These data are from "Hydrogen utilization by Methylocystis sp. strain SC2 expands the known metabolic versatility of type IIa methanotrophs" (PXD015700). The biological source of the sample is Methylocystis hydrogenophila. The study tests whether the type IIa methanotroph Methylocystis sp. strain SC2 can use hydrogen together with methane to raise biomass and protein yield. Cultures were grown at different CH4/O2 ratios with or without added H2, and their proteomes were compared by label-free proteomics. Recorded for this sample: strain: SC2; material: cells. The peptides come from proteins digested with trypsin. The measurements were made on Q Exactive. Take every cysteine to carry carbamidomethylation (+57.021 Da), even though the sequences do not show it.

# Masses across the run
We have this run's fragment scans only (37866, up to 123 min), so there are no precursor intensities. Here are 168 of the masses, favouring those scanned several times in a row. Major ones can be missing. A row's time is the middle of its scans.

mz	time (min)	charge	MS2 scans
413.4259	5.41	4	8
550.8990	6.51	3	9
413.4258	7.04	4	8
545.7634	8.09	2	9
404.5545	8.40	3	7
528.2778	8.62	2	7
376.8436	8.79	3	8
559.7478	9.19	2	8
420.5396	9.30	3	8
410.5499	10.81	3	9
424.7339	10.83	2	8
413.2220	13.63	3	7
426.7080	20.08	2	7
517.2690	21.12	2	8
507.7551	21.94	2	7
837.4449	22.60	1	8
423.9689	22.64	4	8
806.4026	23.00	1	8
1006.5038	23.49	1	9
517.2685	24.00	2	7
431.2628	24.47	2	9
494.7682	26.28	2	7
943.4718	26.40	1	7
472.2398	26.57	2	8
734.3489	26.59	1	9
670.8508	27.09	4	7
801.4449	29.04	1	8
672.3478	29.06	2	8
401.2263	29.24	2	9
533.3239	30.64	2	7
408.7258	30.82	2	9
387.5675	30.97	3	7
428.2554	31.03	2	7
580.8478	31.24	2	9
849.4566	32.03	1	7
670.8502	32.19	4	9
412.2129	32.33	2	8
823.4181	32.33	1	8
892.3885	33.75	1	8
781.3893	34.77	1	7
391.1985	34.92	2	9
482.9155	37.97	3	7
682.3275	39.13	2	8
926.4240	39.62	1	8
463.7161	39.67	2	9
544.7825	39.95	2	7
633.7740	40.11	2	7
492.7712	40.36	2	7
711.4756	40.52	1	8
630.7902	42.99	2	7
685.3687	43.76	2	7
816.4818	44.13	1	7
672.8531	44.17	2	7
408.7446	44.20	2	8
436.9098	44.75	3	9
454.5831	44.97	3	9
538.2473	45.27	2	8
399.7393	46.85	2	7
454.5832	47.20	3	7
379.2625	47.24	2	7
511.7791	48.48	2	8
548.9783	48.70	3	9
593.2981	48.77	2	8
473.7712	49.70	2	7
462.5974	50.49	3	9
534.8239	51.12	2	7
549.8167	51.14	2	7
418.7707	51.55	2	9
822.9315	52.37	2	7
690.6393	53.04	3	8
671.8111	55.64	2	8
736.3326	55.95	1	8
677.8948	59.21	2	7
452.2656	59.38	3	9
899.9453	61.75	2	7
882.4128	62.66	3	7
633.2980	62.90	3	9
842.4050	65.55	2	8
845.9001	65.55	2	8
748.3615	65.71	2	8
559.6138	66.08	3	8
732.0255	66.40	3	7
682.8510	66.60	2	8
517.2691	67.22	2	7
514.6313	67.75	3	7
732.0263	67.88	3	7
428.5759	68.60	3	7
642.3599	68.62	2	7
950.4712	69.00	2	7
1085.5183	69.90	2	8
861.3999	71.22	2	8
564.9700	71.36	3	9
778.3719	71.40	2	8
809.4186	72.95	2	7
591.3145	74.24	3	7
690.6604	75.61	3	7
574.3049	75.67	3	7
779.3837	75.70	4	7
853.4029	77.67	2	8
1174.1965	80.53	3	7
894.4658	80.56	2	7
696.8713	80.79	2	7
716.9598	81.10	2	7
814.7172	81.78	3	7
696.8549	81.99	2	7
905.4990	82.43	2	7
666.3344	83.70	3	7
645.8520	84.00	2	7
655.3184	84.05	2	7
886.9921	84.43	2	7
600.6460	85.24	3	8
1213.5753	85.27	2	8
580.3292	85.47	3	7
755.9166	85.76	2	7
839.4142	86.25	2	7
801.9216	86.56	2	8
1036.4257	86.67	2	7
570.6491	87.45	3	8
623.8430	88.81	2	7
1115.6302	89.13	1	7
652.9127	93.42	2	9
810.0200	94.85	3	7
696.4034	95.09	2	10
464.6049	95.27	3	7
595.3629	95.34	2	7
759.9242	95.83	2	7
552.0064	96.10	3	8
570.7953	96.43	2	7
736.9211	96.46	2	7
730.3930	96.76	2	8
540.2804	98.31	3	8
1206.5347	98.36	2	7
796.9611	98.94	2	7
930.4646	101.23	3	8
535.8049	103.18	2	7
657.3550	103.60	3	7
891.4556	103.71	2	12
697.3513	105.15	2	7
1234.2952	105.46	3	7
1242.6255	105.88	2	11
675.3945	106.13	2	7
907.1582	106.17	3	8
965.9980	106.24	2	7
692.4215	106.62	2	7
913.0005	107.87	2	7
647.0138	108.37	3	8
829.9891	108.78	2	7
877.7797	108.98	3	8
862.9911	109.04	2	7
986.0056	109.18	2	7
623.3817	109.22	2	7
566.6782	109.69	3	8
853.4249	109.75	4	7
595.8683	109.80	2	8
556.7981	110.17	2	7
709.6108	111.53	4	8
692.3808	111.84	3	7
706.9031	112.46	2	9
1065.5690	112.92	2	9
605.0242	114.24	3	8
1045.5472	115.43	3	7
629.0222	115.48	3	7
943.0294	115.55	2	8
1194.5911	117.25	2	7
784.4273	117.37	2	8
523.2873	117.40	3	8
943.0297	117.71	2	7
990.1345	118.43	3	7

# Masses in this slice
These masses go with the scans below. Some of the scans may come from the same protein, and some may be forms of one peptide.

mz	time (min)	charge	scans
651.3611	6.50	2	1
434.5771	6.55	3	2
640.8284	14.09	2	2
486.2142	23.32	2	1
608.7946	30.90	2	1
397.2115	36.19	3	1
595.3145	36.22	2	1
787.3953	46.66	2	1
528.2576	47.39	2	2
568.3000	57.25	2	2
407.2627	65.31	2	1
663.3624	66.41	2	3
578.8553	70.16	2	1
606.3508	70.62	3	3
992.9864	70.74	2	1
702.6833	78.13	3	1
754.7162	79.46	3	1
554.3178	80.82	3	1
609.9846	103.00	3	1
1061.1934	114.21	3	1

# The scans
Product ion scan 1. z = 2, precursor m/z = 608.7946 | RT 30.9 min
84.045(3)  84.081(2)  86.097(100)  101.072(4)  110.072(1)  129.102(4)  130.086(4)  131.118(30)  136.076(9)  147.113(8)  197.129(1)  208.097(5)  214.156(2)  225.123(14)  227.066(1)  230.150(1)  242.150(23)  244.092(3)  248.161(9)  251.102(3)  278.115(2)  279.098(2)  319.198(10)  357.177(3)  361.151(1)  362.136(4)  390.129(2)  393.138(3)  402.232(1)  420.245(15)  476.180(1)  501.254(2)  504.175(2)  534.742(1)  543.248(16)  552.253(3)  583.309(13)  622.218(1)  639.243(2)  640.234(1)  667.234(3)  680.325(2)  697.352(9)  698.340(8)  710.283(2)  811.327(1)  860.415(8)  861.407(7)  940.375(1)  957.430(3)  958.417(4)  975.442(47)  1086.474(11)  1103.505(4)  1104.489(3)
Ranking:
1. IQDYNYTATK [near certain, 99%]
Peak labels:
147.113,y1
248.161,y2
319.198,y3
420.245,y4
583.309,y5
697.352,y6
860.415,y7
975.442,y8
1103.505,y9
552.253,y9 2+
242.150,b2
357.177,b3
129.102,y1-H2O
130.086,y1-NH3
230.150,y2-H2O
402.232,y4-H2O
680.325,y6-NH3
957.430,y8-H2O
958.417,y8-NH3
1086.474,y9-NH3
543.248,y9-H2O 2+
225.123,b2-NH3
214.156,a2
244.092,int. QD
251.102,int. DY-CO
278.115,int. YN
279.098,int. DY
393.138,int. DYN
84.045,imm(Q-NH3)
84.081,imm(K-NH3)
86.097,imm(L/I)
101.072,imm(Q)
136.076,imm(Y)

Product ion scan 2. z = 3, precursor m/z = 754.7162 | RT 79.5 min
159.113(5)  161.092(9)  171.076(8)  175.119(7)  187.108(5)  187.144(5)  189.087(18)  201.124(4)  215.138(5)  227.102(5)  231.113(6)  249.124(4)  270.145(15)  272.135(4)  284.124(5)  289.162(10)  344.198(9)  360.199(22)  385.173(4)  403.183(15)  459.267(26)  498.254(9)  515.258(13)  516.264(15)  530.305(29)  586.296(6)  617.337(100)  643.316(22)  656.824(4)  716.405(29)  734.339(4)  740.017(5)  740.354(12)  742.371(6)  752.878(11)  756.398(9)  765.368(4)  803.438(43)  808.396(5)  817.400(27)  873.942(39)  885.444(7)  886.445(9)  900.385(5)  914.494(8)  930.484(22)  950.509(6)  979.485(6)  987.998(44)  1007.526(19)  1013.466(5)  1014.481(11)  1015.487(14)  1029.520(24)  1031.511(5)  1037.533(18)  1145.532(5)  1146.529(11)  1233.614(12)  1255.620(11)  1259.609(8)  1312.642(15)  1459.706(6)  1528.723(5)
Ranking:
1. STVDLLERDPEGFSVSAVAGGR [near certain, 99%]
Peak labels:
175.119,y1
289.162,y3
360.199,y4
459.267,y5
530.305,y6
617.337,y7
716.405,y8
803.438,y9
950.509,y10
1007.526,y11
1233.614,y13
752.878,y15 2+
817.400,y16 2+
873.942,y17 2+
930.484,y18 2+
987.998,y19 2+
1037.533,y20 2+
189.087,b2
403.183,b4
516.264,b5
914.494,b8
1029.520,b9
1255.620,b11
1312.642,b12
656.824,b12 2+
1459.706,b13
272.135,y3-NH3
808.396,y16-H2O 2+
979.485,y19-NH3 2+
171.076,b2-H2O
270.145,b3-H2O
385.173,b4-H2O
498.254,b5-H2O
1528.723,b14-H2O
161.092,a2
159.113,int. SV-CO
187.108,int. SV
201.124,int. TV
227.102,int. PE
284.124,int. PEG

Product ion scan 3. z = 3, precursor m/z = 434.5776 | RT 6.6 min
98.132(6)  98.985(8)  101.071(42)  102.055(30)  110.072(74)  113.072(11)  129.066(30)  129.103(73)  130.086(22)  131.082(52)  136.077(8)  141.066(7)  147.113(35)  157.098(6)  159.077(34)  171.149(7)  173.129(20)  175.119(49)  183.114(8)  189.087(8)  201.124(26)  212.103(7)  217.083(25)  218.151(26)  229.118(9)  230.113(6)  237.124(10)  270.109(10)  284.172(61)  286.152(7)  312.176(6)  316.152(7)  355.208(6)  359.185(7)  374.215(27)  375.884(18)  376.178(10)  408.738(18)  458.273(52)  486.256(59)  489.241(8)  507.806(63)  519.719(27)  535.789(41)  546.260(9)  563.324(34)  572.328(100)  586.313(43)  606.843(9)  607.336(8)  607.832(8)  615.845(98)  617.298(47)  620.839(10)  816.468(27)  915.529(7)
Ranking:
1. ASEVVAKRNEAK [near certain, 99%]
Peak labels:
147.113,y1
218.151,y2
816.468,y7
408.738,y7 2+
458.273,y8 2+
507.806,y9 2+
572.328,y10 2+
615.845,y11 2+
159.077,b2
486.256,b5
129.103,y1-H2O
130.086,y1-NH3
201.124,y2-NH3
563.324,y10-H2O 2+
606.843,y11-H2O 2+
607.336,y11-NH3 2+
141.066,b2-H2O
270.109,b3-H2O
131.082,a2
189.087,int. SE-CO
217.083,int. SE
229.118,int. EV
316.152,int. SEV
102.055,imm(E)

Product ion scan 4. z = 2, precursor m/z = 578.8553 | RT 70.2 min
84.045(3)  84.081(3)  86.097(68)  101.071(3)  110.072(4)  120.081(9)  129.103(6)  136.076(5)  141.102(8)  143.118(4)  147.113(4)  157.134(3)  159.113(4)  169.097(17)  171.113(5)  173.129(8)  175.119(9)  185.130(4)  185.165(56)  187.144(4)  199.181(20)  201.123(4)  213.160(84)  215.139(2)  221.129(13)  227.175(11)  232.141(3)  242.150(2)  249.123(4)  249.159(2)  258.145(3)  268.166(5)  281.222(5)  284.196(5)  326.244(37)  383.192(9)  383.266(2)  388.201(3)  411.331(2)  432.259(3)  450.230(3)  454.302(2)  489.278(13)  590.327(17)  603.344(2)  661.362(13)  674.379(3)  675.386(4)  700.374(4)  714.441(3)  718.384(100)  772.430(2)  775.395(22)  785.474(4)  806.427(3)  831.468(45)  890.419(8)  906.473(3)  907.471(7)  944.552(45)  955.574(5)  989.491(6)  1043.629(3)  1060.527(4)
Ranking:
1. IVLLGATGSIGR [near certain, 99%]
Peak labels:
175.119,y1
232.141,y2
432.259,y4
489.278,y5
590.327,y6
661.362,y7
718.384,y8
831.468,y9
944.552,y10
1043.629,y11
213.160,b2
326.244,b3
700.374,y8-H2O
185.165,a2
143.118,int. LG-CO
171.113,int. LG
173.129,int. SI-CO
199.181,int. LL-CO
201.123,int. SI
227.175,int. LL
242.150,int. LGA
258.145,int. GSI
284.196,int. LLG
383.266,int. VLLG
86.097,imm(L/I)

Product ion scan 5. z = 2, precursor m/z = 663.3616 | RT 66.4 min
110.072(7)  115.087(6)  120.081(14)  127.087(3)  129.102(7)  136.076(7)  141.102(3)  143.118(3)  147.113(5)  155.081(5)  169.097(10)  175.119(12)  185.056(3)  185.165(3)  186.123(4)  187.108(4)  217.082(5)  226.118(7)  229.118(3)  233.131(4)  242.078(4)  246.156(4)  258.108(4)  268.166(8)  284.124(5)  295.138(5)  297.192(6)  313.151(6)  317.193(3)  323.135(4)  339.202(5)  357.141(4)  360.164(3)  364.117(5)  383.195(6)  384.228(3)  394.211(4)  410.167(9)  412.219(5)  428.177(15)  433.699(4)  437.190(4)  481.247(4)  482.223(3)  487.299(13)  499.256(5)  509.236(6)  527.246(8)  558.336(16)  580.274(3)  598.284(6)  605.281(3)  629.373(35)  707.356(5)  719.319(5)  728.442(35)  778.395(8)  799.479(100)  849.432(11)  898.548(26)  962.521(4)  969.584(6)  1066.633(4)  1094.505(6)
Ranking:
1. DSGPAVAVAAGLAAR [near certain, 99%]
Peak labels:
175.119,y1
246.156,y2
317.193,y3
487.299,y5
558.336,y6
629.373,y7
728.442,y8
799.479,y9
898.548,y10
969.584,y11
1066.633,y12
357.141,b4
428.177,b5
527.246,b6
598.284,b7
185.056,b2-H2O
242.078,b3-H2O
410.167,b5-H2O
509.236,b6-H2O
580.274,b7-H2O
127.087,int. GP-CO
141.102,int. PA-CO
155.081,int. GP
169.097,int. PA
226.118,int. GPA
268.166,int. PAV
313.151,int. SGPA
339.202,int. PAVA
Apparently also in the isolation window: SEM(ox)LAAMAAMGVK/2 at m/z 663.32, with y1 147.113, b2 217.082, b3 364.117, y7 707.356, y8 778.395, y9 849.432, y10 962.521

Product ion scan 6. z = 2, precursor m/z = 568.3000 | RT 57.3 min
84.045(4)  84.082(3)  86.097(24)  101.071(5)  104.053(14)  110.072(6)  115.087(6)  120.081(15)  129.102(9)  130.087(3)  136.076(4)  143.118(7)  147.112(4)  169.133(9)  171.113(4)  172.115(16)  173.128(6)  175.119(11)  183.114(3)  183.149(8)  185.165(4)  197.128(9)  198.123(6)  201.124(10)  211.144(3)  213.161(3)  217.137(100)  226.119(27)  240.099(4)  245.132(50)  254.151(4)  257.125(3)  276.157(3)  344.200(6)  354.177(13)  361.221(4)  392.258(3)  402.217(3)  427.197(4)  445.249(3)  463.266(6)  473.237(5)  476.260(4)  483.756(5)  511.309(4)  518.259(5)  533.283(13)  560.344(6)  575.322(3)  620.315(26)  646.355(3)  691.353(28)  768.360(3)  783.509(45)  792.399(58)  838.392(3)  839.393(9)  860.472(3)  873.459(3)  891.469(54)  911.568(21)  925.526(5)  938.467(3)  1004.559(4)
Ranking:
1. MIVTASGGPFR [near certain, 99%]
Peak labels:
175.119,y1
476.260,y4
533.283,y5
620.315,y6
691.353,y7
792.399,y8
891.469,y9
1004.559,y10
245.132,b2
344.200,b3
445.249,b4
402.217,y3-NH3
873.459,y9-H2O
217.137,a2
173.128,int. VT-CO
183.114,int. VT-H2O
185.165,int. IV-CO
201.124,int. VT
213.161,int. IV
86.097,imm(L/I)
104.053,imm(M)
120.081,imm(F)

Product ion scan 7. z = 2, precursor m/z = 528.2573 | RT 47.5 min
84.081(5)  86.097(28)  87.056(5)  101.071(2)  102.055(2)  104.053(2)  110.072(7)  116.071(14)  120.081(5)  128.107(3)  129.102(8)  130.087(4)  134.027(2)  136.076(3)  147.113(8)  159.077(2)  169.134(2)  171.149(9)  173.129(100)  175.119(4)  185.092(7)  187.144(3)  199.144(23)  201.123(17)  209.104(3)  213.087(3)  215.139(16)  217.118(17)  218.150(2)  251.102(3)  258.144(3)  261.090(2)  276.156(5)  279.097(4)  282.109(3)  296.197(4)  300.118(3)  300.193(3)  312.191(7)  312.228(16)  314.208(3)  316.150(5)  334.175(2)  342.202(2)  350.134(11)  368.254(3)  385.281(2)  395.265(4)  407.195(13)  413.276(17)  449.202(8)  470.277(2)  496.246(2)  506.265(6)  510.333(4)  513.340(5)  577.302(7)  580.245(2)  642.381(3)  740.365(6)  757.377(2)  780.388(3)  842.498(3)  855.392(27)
Ranking:
1. SIDYAVMEK [near certain, 99%]
Peak labels:
147.113,y1
276.156,y2
407.195,y3
506.265,y4
577.302,y5
740.365,y6
855.392,y7
201.123,b2
316.150,b3
129.102,y1-H2O
130.087,y1-NH3
258.144,y2-H2O
173.129,a2
251.102,int. DY-CO
261.090,int. ME
279.097,int. DY
334.175,int. YAV
350.134,int. DYA
449.202,int. DYAV
84.081,imm(K-NH3)
86.097,imm(L/I)
102.055,imm(E)
104.053,imm(M)
136.076,imm(Y)

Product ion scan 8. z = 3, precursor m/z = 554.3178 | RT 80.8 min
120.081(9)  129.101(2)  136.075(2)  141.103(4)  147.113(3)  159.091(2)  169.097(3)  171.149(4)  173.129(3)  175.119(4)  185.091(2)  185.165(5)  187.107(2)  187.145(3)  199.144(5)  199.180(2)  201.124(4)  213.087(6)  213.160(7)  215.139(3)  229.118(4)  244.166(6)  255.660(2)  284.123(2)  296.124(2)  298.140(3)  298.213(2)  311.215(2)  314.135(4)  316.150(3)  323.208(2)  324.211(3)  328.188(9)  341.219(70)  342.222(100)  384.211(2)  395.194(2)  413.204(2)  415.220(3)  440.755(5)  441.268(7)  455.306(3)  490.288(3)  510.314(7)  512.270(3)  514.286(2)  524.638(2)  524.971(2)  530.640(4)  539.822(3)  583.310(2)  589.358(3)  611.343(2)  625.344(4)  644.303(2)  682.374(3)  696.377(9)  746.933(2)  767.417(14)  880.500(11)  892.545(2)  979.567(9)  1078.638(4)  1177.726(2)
Ranking:
1. APDTVVVVLAADHVVR [near certain, 99%]
Peak labels:
175.119,y1
510.314,y4
255.660,y4 2+
625.344,y5
696.377,y6
767.417,y7
384.211,y7 2+
880.500,y8
440.755,y8 2+
979.567,y9
490.288,y9 2+
1078.638,y10
539.822,y10 2+
589.358,y11 2+
746.933,y14 2+
530.640,y15 3+
169.097,b2
284.123,b3
583.310,b6
682.374,b7
141.103,a2
296.124,int. PDT-H2O
298.140,int. DTV-H2O
298.213,int. VVV
314.135,int. PDT
316.150,int. DTV
413.204,int. PDTV
415.220,int. DTVV
512.270,int. PDTVV
611.343,int. PDTVVV

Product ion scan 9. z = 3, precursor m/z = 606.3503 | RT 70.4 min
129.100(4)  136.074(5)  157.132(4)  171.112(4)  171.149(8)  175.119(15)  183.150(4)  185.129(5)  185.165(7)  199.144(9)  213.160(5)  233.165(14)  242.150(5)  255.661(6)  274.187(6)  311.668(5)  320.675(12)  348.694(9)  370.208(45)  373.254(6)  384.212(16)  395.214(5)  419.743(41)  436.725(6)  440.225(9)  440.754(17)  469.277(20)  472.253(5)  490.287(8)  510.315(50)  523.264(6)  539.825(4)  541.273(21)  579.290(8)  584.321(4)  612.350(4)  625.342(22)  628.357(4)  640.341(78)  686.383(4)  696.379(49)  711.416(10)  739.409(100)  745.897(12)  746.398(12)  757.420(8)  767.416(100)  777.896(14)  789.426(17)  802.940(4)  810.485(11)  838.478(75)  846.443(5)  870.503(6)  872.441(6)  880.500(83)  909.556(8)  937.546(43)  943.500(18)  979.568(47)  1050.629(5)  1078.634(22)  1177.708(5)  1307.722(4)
Relative to scan 8, this peptide measures about 156.10 Da heavier. Recurring here: scan 8's y7, y7 2+, y8, y8 2+, y9, y9 2+, y10 and y10 2+. Shifted by that mass: that scan's b3 to 440.225 (b4 here), b6 to 739.409 (b7 here), b7 to 838.478 (b8 here).
Ranking:
1. RAPDTVVVVLAADHVVR [near certain, 99%]
Peak labels:
175.119,y1
274.187,y2
373.254,y3
510.315,y4
255.661,y4 2+
625.342,y5
696.379,y6
348.694,y6 2+
767.416,y7
384.212,y7 2+
880.500,y8
440.754,y8 2+
979.568,y9
490.287,y9 2+
1078.634,y10
539.825,y10 2+
1177.708,y11
440.225,b4
541.273,b5
640.341,b6
320.675,b6 2+
739.409,b7
370.208,b7 2+
838.478,b8
419.743,b8 2+
937.546,b9
469.277,b9 2+
1050.629,b10
1307.722,b13
523.264,b5-H2O
311.668,b6-H2O 2+
612.350,a6
711.416,a7
810.485,a8
909.556,a9
171.149,int. VV-CO
185.129,int. LA
185.165,int. VL-CO
199.144,int. VV
213.160,int. VL

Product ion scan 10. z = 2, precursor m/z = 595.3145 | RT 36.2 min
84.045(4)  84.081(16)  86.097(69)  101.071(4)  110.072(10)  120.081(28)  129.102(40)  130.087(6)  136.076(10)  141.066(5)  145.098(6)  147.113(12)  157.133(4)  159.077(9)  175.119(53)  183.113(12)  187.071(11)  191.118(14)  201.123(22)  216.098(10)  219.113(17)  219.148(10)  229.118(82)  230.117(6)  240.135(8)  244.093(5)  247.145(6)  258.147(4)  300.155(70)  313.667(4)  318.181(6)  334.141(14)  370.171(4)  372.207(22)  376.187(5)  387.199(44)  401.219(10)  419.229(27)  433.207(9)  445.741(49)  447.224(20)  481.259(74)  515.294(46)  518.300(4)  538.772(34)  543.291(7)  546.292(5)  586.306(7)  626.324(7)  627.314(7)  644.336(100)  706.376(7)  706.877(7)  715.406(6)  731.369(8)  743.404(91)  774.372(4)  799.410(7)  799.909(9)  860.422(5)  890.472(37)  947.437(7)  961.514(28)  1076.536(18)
Ranking:
1. LDAFVEKPDR [near certain, 99%]
Peak labels:
175.119,y1
387.199,y3
515.294,y4
644.336,y5
743.404,y6
372.207,y6 2+
890.472,y7
445.741,y7 2+
961.514,y8
481.259,y8 2+
1076.536,y9
538.772,y9 2+
229.118,b2
300.155,b3
447.224,b4
546.292,b5
370.171,y3-NH3
626.324,y5-H2O
627.314,y5-NH3
313.667,y5-H2O 2+
201.123,a2
419.229,a4
518.300,a5
586.306,prec-H2O 2+
159.077,int. DA-CO
187.071,int. DA
191.118,int. AF-CO
219.113,int. AF
219.148,int. FV-CO
240.135,int. EK-H2O
247.145,int. FV
258.147,int. EK
318.181,int. AFV
334.141,int. DAF
376.187,int. FVE
433.207,int. DAFV
84.045,imm(E-H2O)
84.081,imm(K-NH3)
86.097,imm(L/I)
120.081,imm(F)

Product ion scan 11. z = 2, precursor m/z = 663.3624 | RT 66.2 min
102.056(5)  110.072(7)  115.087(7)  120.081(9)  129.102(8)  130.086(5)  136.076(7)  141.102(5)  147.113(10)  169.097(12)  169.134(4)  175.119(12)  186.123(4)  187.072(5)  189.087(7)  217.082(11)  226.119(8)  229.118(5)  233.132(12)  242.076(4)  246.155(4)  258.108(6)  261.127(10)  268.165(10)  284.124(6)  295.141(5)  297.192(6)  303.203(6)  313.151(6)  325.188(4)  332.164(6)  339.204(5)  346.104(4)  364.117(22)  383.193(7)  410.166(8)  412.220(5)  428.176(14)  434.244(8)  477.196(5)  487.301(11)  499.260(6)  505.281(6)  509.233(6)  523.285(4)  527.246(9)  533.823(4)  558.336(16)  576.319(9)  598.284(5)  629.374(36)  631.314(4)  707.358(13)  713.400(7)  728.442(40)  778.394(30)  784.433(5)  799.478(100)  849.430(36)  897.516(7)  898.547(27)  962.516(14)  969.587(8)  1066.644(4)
The same precursor as scan 5 and at about the same time. Shared peaks include scan 5's y5, y6, y7, y8, y9, y10, y11 and y12.
Ranking:
1. DSGPAVAVAAGLAAR [near certain, 99%]
Peak labels:
175.119,y1
246.155,y2
487.301,y5
558.336,y6
629.374,y7
728.442,y8
799.478,y9
898.547,y10
969.587,y11
1066.644,y12
533.823,y12 2+
428.176,b5
527.246,b6
598.284,b7
242.076,b3-H2O
410.166,b5-H2O
509.233,b6-H2O
141.102,int. PA-CO
169.097,int. PA
226.119,int. GPA
268.165,int. PAV
313.151,int. SGPA
325.188,int. GPAV
339.204,int. PAVA
Apparently also in the isolation window: SEM(ox)LAAMAAMGVK/2 at m/z 663.32, with y1 147.113, b2 217.082, y3 303.203, b3 364.117, y4 434.244, y5 505.281, y6 576.319, y7 707.358, y8 778.394, y9 849.430, y10 962.516

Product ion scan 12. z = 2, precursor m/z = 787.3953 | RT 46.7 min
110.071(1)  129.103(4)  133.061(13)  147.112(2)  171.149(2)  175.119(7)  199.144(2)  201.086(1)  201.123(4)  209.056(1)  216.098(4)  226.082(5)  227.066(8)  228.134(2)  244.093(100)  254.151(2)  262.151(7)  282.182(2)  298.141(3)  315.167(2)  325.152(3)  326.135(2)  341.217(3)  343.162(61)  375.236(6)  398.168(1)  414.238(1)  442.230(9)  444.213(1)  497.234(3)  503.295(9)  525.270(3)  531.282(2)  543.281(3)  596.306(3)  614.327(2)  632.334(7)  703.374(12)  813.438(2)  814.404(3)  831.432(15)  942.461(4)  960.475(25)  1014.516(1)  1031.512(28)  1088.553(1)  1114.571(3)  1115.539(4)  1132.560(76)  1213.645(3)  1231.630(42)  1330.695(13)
Ranking:
1. DQVVTAEQAEQLSR [near certain, 99%]
Peak labels:
175.119,y1
262.151,y2
375.236,y3
503.295,y4
632.334,y5
703.374,y6
831.432,y7
960.475,y8
1031.512,y9
1132.560,y10
1231.630,y11
1330.695,y12
244.093,b2
343.162,b3
442.230,b4
543.281,b5
942.461,b9
814.404,y7-NH3
1115.539,y10-NH3
226.082,b2-H2O
227.066,b2-NH3
325.152,b3-H2O
326.135,b3-NH3
525.270,b5-H2O
596.306,b6-H2O
216.098,a2
315.167,a3
414.238,a4
171.149,int. VV-CO
199.144,int. VV
201.086,int. AE
201.123,int. VT
228.134,int. QV

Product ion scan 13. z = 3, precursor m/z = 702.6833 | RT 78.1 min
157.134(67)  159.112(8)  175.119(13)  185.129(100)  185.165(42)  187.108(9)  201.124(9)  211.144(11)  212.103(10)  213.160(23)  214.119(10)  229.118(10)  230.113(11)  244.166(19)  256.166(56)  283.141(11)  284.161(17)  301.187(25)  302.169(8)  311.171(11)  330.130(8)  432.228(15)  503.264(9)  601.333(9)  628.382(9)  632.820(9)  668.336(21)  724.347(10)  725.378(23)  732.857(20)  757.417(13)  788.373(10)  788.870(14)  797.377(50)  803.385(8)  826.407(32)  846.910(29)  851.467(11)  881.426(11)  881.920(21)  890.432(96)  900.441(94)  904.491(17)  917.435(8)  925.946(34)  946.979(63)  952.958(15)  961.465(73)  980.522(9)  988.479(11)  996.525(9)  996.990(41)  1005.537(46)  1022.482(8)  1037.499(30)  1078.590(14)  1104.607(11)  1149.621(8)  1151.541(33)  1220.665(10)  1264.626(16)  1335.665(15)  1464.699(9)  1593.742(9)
Ranking:
1. IAAATVDEALNHPNWAMGPK [near certain, 99%]
Peak labels:
244.166,y2
301.187,y3
432.228,y4
503.264,y5
803.385,y7
900.441,y8
1037.499,y9
1151.541,y10
1264.626,y11
632.820,y11 2+
1335.665,y12
668.336,y12 2+
1464.699,y13
732.857,y13 2+
890.432,y16 2+
925.946,y17 2+
961.465,y18 2+
996.990,y19 2+
185.129,b2
256.166,b3
284.161,y3-NH3
724.347,y13-NH3 2+
881.426,y16-H2O 2+
881.920,y16-NH3 2+
917.435,y17-NH3 2+
952.958,y18-NH3 2+
988.479,y19-NH3 2+
157.134,a2
201.124,int. TV
212.103,int. PN
214.119,int. AAA
Apparently also in the isolation window: ALAAGGLYIIGTER/2 at m/z 702.90, with y1 175.119, y7 851.467, y10 1078.590, y11 1149.621, y12 1220.665

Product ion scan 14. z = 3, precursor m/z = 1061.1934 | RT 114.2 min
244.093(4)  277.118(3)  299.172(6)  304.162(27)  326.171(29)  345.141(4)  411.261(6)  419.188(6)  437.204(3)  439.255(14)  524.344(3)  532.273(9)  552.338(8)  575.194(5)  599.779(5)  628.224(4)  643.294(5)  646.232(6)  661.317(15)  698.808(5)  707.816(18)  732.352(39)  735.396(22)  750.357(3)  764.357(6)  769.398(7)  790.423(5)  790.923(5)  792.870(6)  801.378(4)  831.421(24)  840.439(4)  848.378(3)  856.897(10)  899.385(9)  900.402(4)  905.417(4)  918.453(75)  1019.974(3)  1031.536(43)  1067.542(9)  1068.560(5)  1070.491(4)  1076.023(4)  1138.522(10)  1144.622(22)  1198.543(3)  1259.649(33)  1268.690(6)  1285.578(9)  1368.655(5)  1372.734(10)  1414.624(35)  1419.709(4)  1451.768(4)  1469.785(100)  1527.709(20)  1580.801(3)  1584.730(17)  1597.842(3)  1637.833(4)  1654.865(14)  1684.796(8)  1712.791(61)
Ranking:
1. SEQDDAPRPAAFEIGQPLDLLSVAELDER [near certain, 99%]
Peak labels:
304.162,y2
419.188,y3
532.273,y4
661.317,y5
732.352,y6
831.421,y7
918.453,y8
1031.536,y9
1144.622,y10
1259.649,y11
1372.734,y12
1469.785,y13
735.396,y13 2+
1597.842,y14
1654.865,y15
345.141,b3
575.194,b5
646.232,b6
899.385,b8
1138.522,b11
1285.578,b12
643.294,b12 2+
1414.624,b13
707.816,b13 2+
1527.709,b14
764.357,b14 2+
1584.730,b15
792.870,b15 2+
1712.791,b16
856.897,b16 2+
905.417,b17 2+
1076.023,b20 2+
1451.768,y13-H2O
790.423,y14-H2O 2+
1637.833,y15-NH3
628.224,b6-H2O
698.808,b13-H2O 2+
848.378,b16-NH3 2+
1684.796,a16
244.093,int. QD
277.118,int. FE
299.172,int. IGQ
326.171,int. PLD
439.255,int. PLDL
552.338,int. PLDLL
790.923,y14-H2O 2+ iso1

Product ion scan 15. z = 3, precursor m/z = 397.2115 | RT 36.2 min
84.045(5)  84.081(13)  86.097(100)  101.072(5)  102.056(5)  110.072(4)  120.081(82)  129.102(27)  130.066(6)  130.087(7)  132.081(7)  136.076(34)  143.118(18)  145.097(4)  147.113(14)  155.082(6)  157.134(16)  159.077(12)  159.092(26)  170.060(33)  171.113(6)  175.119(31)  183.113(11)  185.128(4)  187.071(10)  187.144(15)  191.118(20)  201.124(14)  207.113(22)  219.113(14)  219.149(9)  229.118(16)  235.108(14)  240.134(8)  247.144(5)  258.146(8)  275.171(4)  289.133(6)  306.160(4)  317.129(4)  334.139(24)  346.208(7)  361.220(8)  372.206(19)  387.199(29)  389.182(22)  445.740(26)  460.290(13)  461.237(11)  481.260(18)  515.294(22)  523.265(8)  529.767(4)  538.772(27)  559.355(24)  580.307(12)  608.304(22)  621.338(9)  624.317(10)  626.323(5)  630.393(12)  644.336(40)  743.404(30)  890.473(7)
The same neutral mass as scan 10, in a different charge state and at about the same time. Recurring here: scan 10's y4, y5, y6, y6 2+, y7, y7 2+, y8 2+ and y9 2+.
Ranking:
1. LDAFVEKPDR [near certain, 99%]
Peak labels:
175.119,y1
387.199,y3
515.294,y4
644.336,y5
743.404,y6
372.206,y6 2+
890.473,y7
445.740,y7 2+
481.260,y8 2+
538.772,y9 2+
229.118,b2
626.323,y5-H2O
529.767,y9-H2O 2+
201.124,a2
159.077,int. DA-CO
187.071,int. DA
191.118,int. AF-CO
219.113,int. AF
219.149,int. FV-CO
240.134,int. EK-H2O
247.144,int. FV
258.146,int. EK
334.139,int. DAF
84.045,imm(E-H2O)
84.081,imm(K-NH3)
86.097,imm(L/I)
102.056,imm(E)
120.081,imm(F)

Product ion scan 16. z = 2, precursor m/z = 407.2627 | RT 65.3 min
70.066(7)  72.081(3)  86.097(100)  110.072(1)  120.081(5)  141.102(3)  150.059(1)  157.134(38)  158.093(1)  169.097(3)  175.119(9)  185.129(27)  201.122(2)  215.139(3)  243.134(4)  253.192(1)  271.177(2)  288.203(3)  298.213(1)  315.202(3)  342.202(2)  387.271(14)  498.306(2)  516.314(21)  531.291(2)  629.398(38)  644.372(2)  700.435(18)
Ranking: unidentified

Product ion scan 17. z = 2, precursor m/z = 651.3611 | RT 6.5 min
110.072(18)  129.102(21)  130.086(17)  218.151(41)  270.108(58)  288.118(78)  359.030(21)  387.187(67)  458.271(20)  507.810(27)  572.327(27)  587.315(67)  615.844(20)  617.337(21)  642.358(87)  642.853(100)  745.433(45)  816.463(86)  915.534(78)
Same neutral mass as scan 3, in a different charge state and at about the same time. Shared peaks include that scan's y2, y7, y8 2+, y9 2+, y10 2+ and y11 2+.
Ranking:
1. ASEVVAKRNEAK [near certain, 99%]
Peak labels:
218.151,y2
617.337,y5
745.433,y6
816.463,y7
915.534,y8
458.271,y8 2+
507.810,y9 2+
572.327,y10 2+
615.844,y11 2+
288.118,b3
387.187,b4
129.102,y1-H2O
130.086,y1-NH3
270.108,b3-H2O
642.358,prec-H2O 2+
642.853,prec-NH3 2+

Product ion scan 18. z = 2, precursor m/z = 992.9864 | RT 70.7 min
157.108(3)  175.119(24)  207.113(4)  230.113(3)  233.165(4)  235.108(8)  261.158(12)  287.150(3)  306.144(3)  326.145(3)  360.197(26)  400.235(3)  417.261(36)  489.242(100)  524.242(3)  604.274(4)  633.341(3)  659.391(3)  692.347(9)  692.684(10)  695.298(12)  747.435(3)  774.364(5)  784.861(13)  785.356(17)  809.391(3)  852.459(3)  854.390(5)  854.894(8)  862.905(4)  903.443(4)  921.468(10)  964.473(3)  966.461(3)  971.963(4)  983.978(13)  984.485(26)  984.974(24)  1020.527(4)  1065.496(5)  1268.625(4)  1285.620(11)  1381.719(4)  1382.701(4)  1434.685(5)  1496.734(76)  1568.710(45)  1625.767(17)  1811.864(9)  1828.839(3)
Ranking:
1. IFRPWGYYQGIDEGQR [near certain, 99%]
Peak labels:
175.119,y1
360.197,y3
489.242,y4
604.274,y5
774.364,y7
1065.496,y9
1568.710,y13
784.861,y13 2+
862.905,y14 2+
261.158,b2
417.261,b3
1268.625,b10
1381.719,b11
1496.734,b12
1625.767,b13
157.108,y1-H2O
524.242,y9-H2O 2+
854.390,y14-NH3 2+
400.235,b3-NH3
903.443,b7-NH3
233.165,a2
983.978,prec-H2O 2+
984.485,prec-NH3 2+
854.894,y14-NH3 2+ iso1

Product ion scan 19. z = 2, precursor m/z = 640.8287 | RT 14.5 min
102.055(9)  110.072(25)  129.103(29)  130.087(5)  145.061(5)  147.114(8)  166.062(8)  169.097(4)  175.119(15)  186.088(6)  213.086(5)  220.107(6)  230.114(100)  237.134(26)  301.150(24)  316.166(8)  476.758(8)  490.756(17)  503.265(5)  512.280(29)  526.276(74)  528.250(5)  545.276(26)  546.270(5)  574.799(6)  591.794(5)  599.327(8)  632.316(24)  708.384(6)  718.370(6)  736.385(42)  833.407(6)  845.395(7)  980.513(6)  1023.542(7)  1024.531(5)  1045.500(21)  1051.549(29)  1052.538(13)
Ranking:
1. RNEAKHPFAPN [very likely, 95%]
Peak labels:
230.114,y2
301.150,y3
545.276,y5
599.327,b5
736.385,b6
980.513,b8
490.756,b8 2+
1051.549,b9
526.276,b9 2+
574.799,b10 2+
213.086,y2-NH3
528.250,y5-NH3
718.370,b6-H2O
632.316,prec-NH3 2+
169.097,int. AP
316.166,int. PFA
102.055,imm(E)
110.072,imm(H)

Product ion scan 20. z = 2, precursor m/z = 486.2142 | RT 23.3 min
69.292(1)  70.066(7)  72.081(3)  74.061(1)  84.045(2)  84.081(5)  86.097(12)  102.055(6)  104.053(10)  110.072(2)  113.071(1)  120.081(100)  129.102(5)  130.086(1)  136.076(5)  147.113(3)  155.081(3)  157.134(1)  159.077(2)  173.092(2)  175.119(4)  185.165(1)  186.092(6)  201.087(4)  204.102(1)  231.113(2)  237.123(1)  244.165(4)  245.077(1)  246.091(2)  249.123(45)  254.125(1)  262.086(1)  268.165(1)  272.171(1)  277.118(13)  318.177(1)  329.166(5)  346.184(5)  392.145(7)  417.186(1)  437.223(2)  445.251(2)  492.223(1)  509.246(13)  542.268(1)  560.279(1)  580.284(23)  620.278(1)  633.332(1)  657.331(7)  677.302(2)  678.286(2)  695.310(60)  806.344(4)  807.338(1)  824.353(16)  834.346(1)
Ranking:
1. FEDAYNRG [near certain, 99%]
Peak labels:
346.184,y3
509.246,y4
580.284,y5
695.310,y6
824.353,y7
277.118,b2
392.145,b3
492.223,y4-NH3
677.302,y6-H2O
678.286,y6-NH3
806.344,y7-H2O
249.123,a2
245.077,int. ED
84.045,imm(E-H2O)
102.055,imm(E)
120.081,imm(F)
136.076,imm(Y)

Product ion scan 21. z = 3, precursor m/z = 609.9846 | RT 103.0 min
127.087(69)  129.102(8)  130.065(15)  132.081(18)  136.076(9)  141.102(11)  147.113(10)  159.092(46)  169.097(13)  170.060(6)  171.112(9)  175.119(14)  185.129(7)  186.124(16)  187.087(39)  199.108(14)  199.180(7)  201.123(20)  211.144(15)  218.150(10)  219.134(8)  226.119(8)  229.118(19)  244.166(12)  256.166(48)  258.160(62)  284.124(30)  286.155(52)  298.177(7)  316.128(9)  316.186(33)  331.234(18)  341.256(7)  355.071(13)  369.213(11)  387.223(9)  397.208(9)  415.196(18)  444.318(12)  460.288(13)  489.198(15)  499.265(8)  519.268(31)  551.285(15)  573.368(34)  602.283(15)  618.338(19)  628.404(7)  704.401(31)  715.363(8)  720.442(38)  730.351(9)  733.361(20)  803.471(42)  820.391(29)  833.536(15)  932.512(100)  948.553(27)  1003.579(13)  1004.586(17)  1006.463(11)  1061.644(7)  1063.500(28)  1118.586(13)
Ranking:
1. AALIPADIGWSDVGTWR [near certain, 99%]
Peak labels:
175.119,y1
519.268,y4
618.338,y5
733.361,y6
820.391,y7
1006.463,y8
1063.500,y9
730.351,y13 2+
256.166,b3
715.363,y6-H2O
284.124,int. PAD
397.208,int. IPAD
159.092,imm(W)
Apparently also in the isolation window: ASLDLFIATLR/2 at m/z 610.36, with y4 460.288, y5 573.368, y6 720.442, b9 932.512, y8 948.553

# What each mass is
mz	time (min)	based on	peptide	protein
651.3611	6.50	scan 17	ASEVVAKRNEAK	fae
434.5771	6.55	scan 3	ASEVVAKRNEAK	fae
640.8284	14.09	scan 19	RNEAKHPFAPN	fae
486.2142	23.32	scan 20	FEDAYNRG	mannose-1-phosphate guanylyltransferase (A0ABX6EJ66)
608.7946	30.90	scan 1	IQDYNYTATK	fae
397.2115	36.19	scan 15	LDAFVEKPDR	mannose-1-phosphate guanylyltransferase (A0ABX6EJ66)
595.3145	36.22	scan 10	LDAFVEKPDR	mannose-1-phosphate guanylyltransferase (A0ABX6EJ66)
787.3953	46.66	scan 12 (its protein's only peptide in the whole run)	DQVVTAEQAEQLSR	DUF2865 domain-containing protein (A0ABX6EGJ7) (rests on one peptide)
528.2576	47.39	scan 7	SIDYAVMEK	mannose-1-phosphate guanylyltransferase (A0ABX6EJ66)
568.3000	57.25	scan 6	MIVTASGGPFR	dxr
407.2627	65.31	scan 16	unassigned	-
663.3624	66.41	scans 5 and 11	DSGPAVAVAAGLAAR	mannose-1-phosphate guanylyltransferase (A0ABX6EJ66)
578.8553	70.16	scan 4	IVLLGATGSIGR	dxr
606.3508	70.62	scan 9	RAPDTVVVVLAADHVVR	a variant or close relative of mannose-1-phosphate guanylyltransferase (A0ABX6EJ66)
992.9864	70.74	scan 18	IFRPWGYYQGIDEGQR	mannose-1-phosphate guanylyltransferase (A0ABX6EJ66)
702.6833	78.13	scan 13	IAAATVDEALNHPNWAMGPK	a variant or close relative of dxr
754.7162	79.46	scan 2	STVDLLERDPEGFSVSAVAGGR	dxr
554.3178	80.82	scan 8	APDTVVVVLAADHVVR	a variant or close relative of mannose-1-phosphate guanylyltransferase (A0ABX6EJ66)
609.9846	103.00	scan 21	AALIPADIGWSDVGTWR	mannose-1-phosphate guanylyltransferase (A0ABX6EJ66)
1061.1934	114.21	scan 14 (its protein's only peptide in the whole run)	SEQDDAPRPAAFEIGQPLDLLSVAELDER	DUF1192 domain-containing protein (A0A3G8M890) (rests on one peptide)

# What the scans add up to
- Scans 1, 3, 17 and 19: 3 peptides of 5,6,7,8-tetrahydromethanopterin hydro-lyase (fae, A0A3G8M6D2, Methylocystis rosea). These scans cover residues 130-139 and 152-169 of its 169 residues.
- Scans 2, 4, 6 and 13: 4 peptides of 1-deoxy-D-xylulose 5-phosphate reductoisomerase (dxr, A0A3G8M426, Methylocystis rosea) or of its close relatives.
- Scans 5, 7, 8, 9, 10, 11, 15, 18, 20 and 21: 8 peptides of mannose-1-phosphate guanylyltransferase (F7D13_09110, A0ABX6EJ66, Methylocystis rosea) or of its close relatives.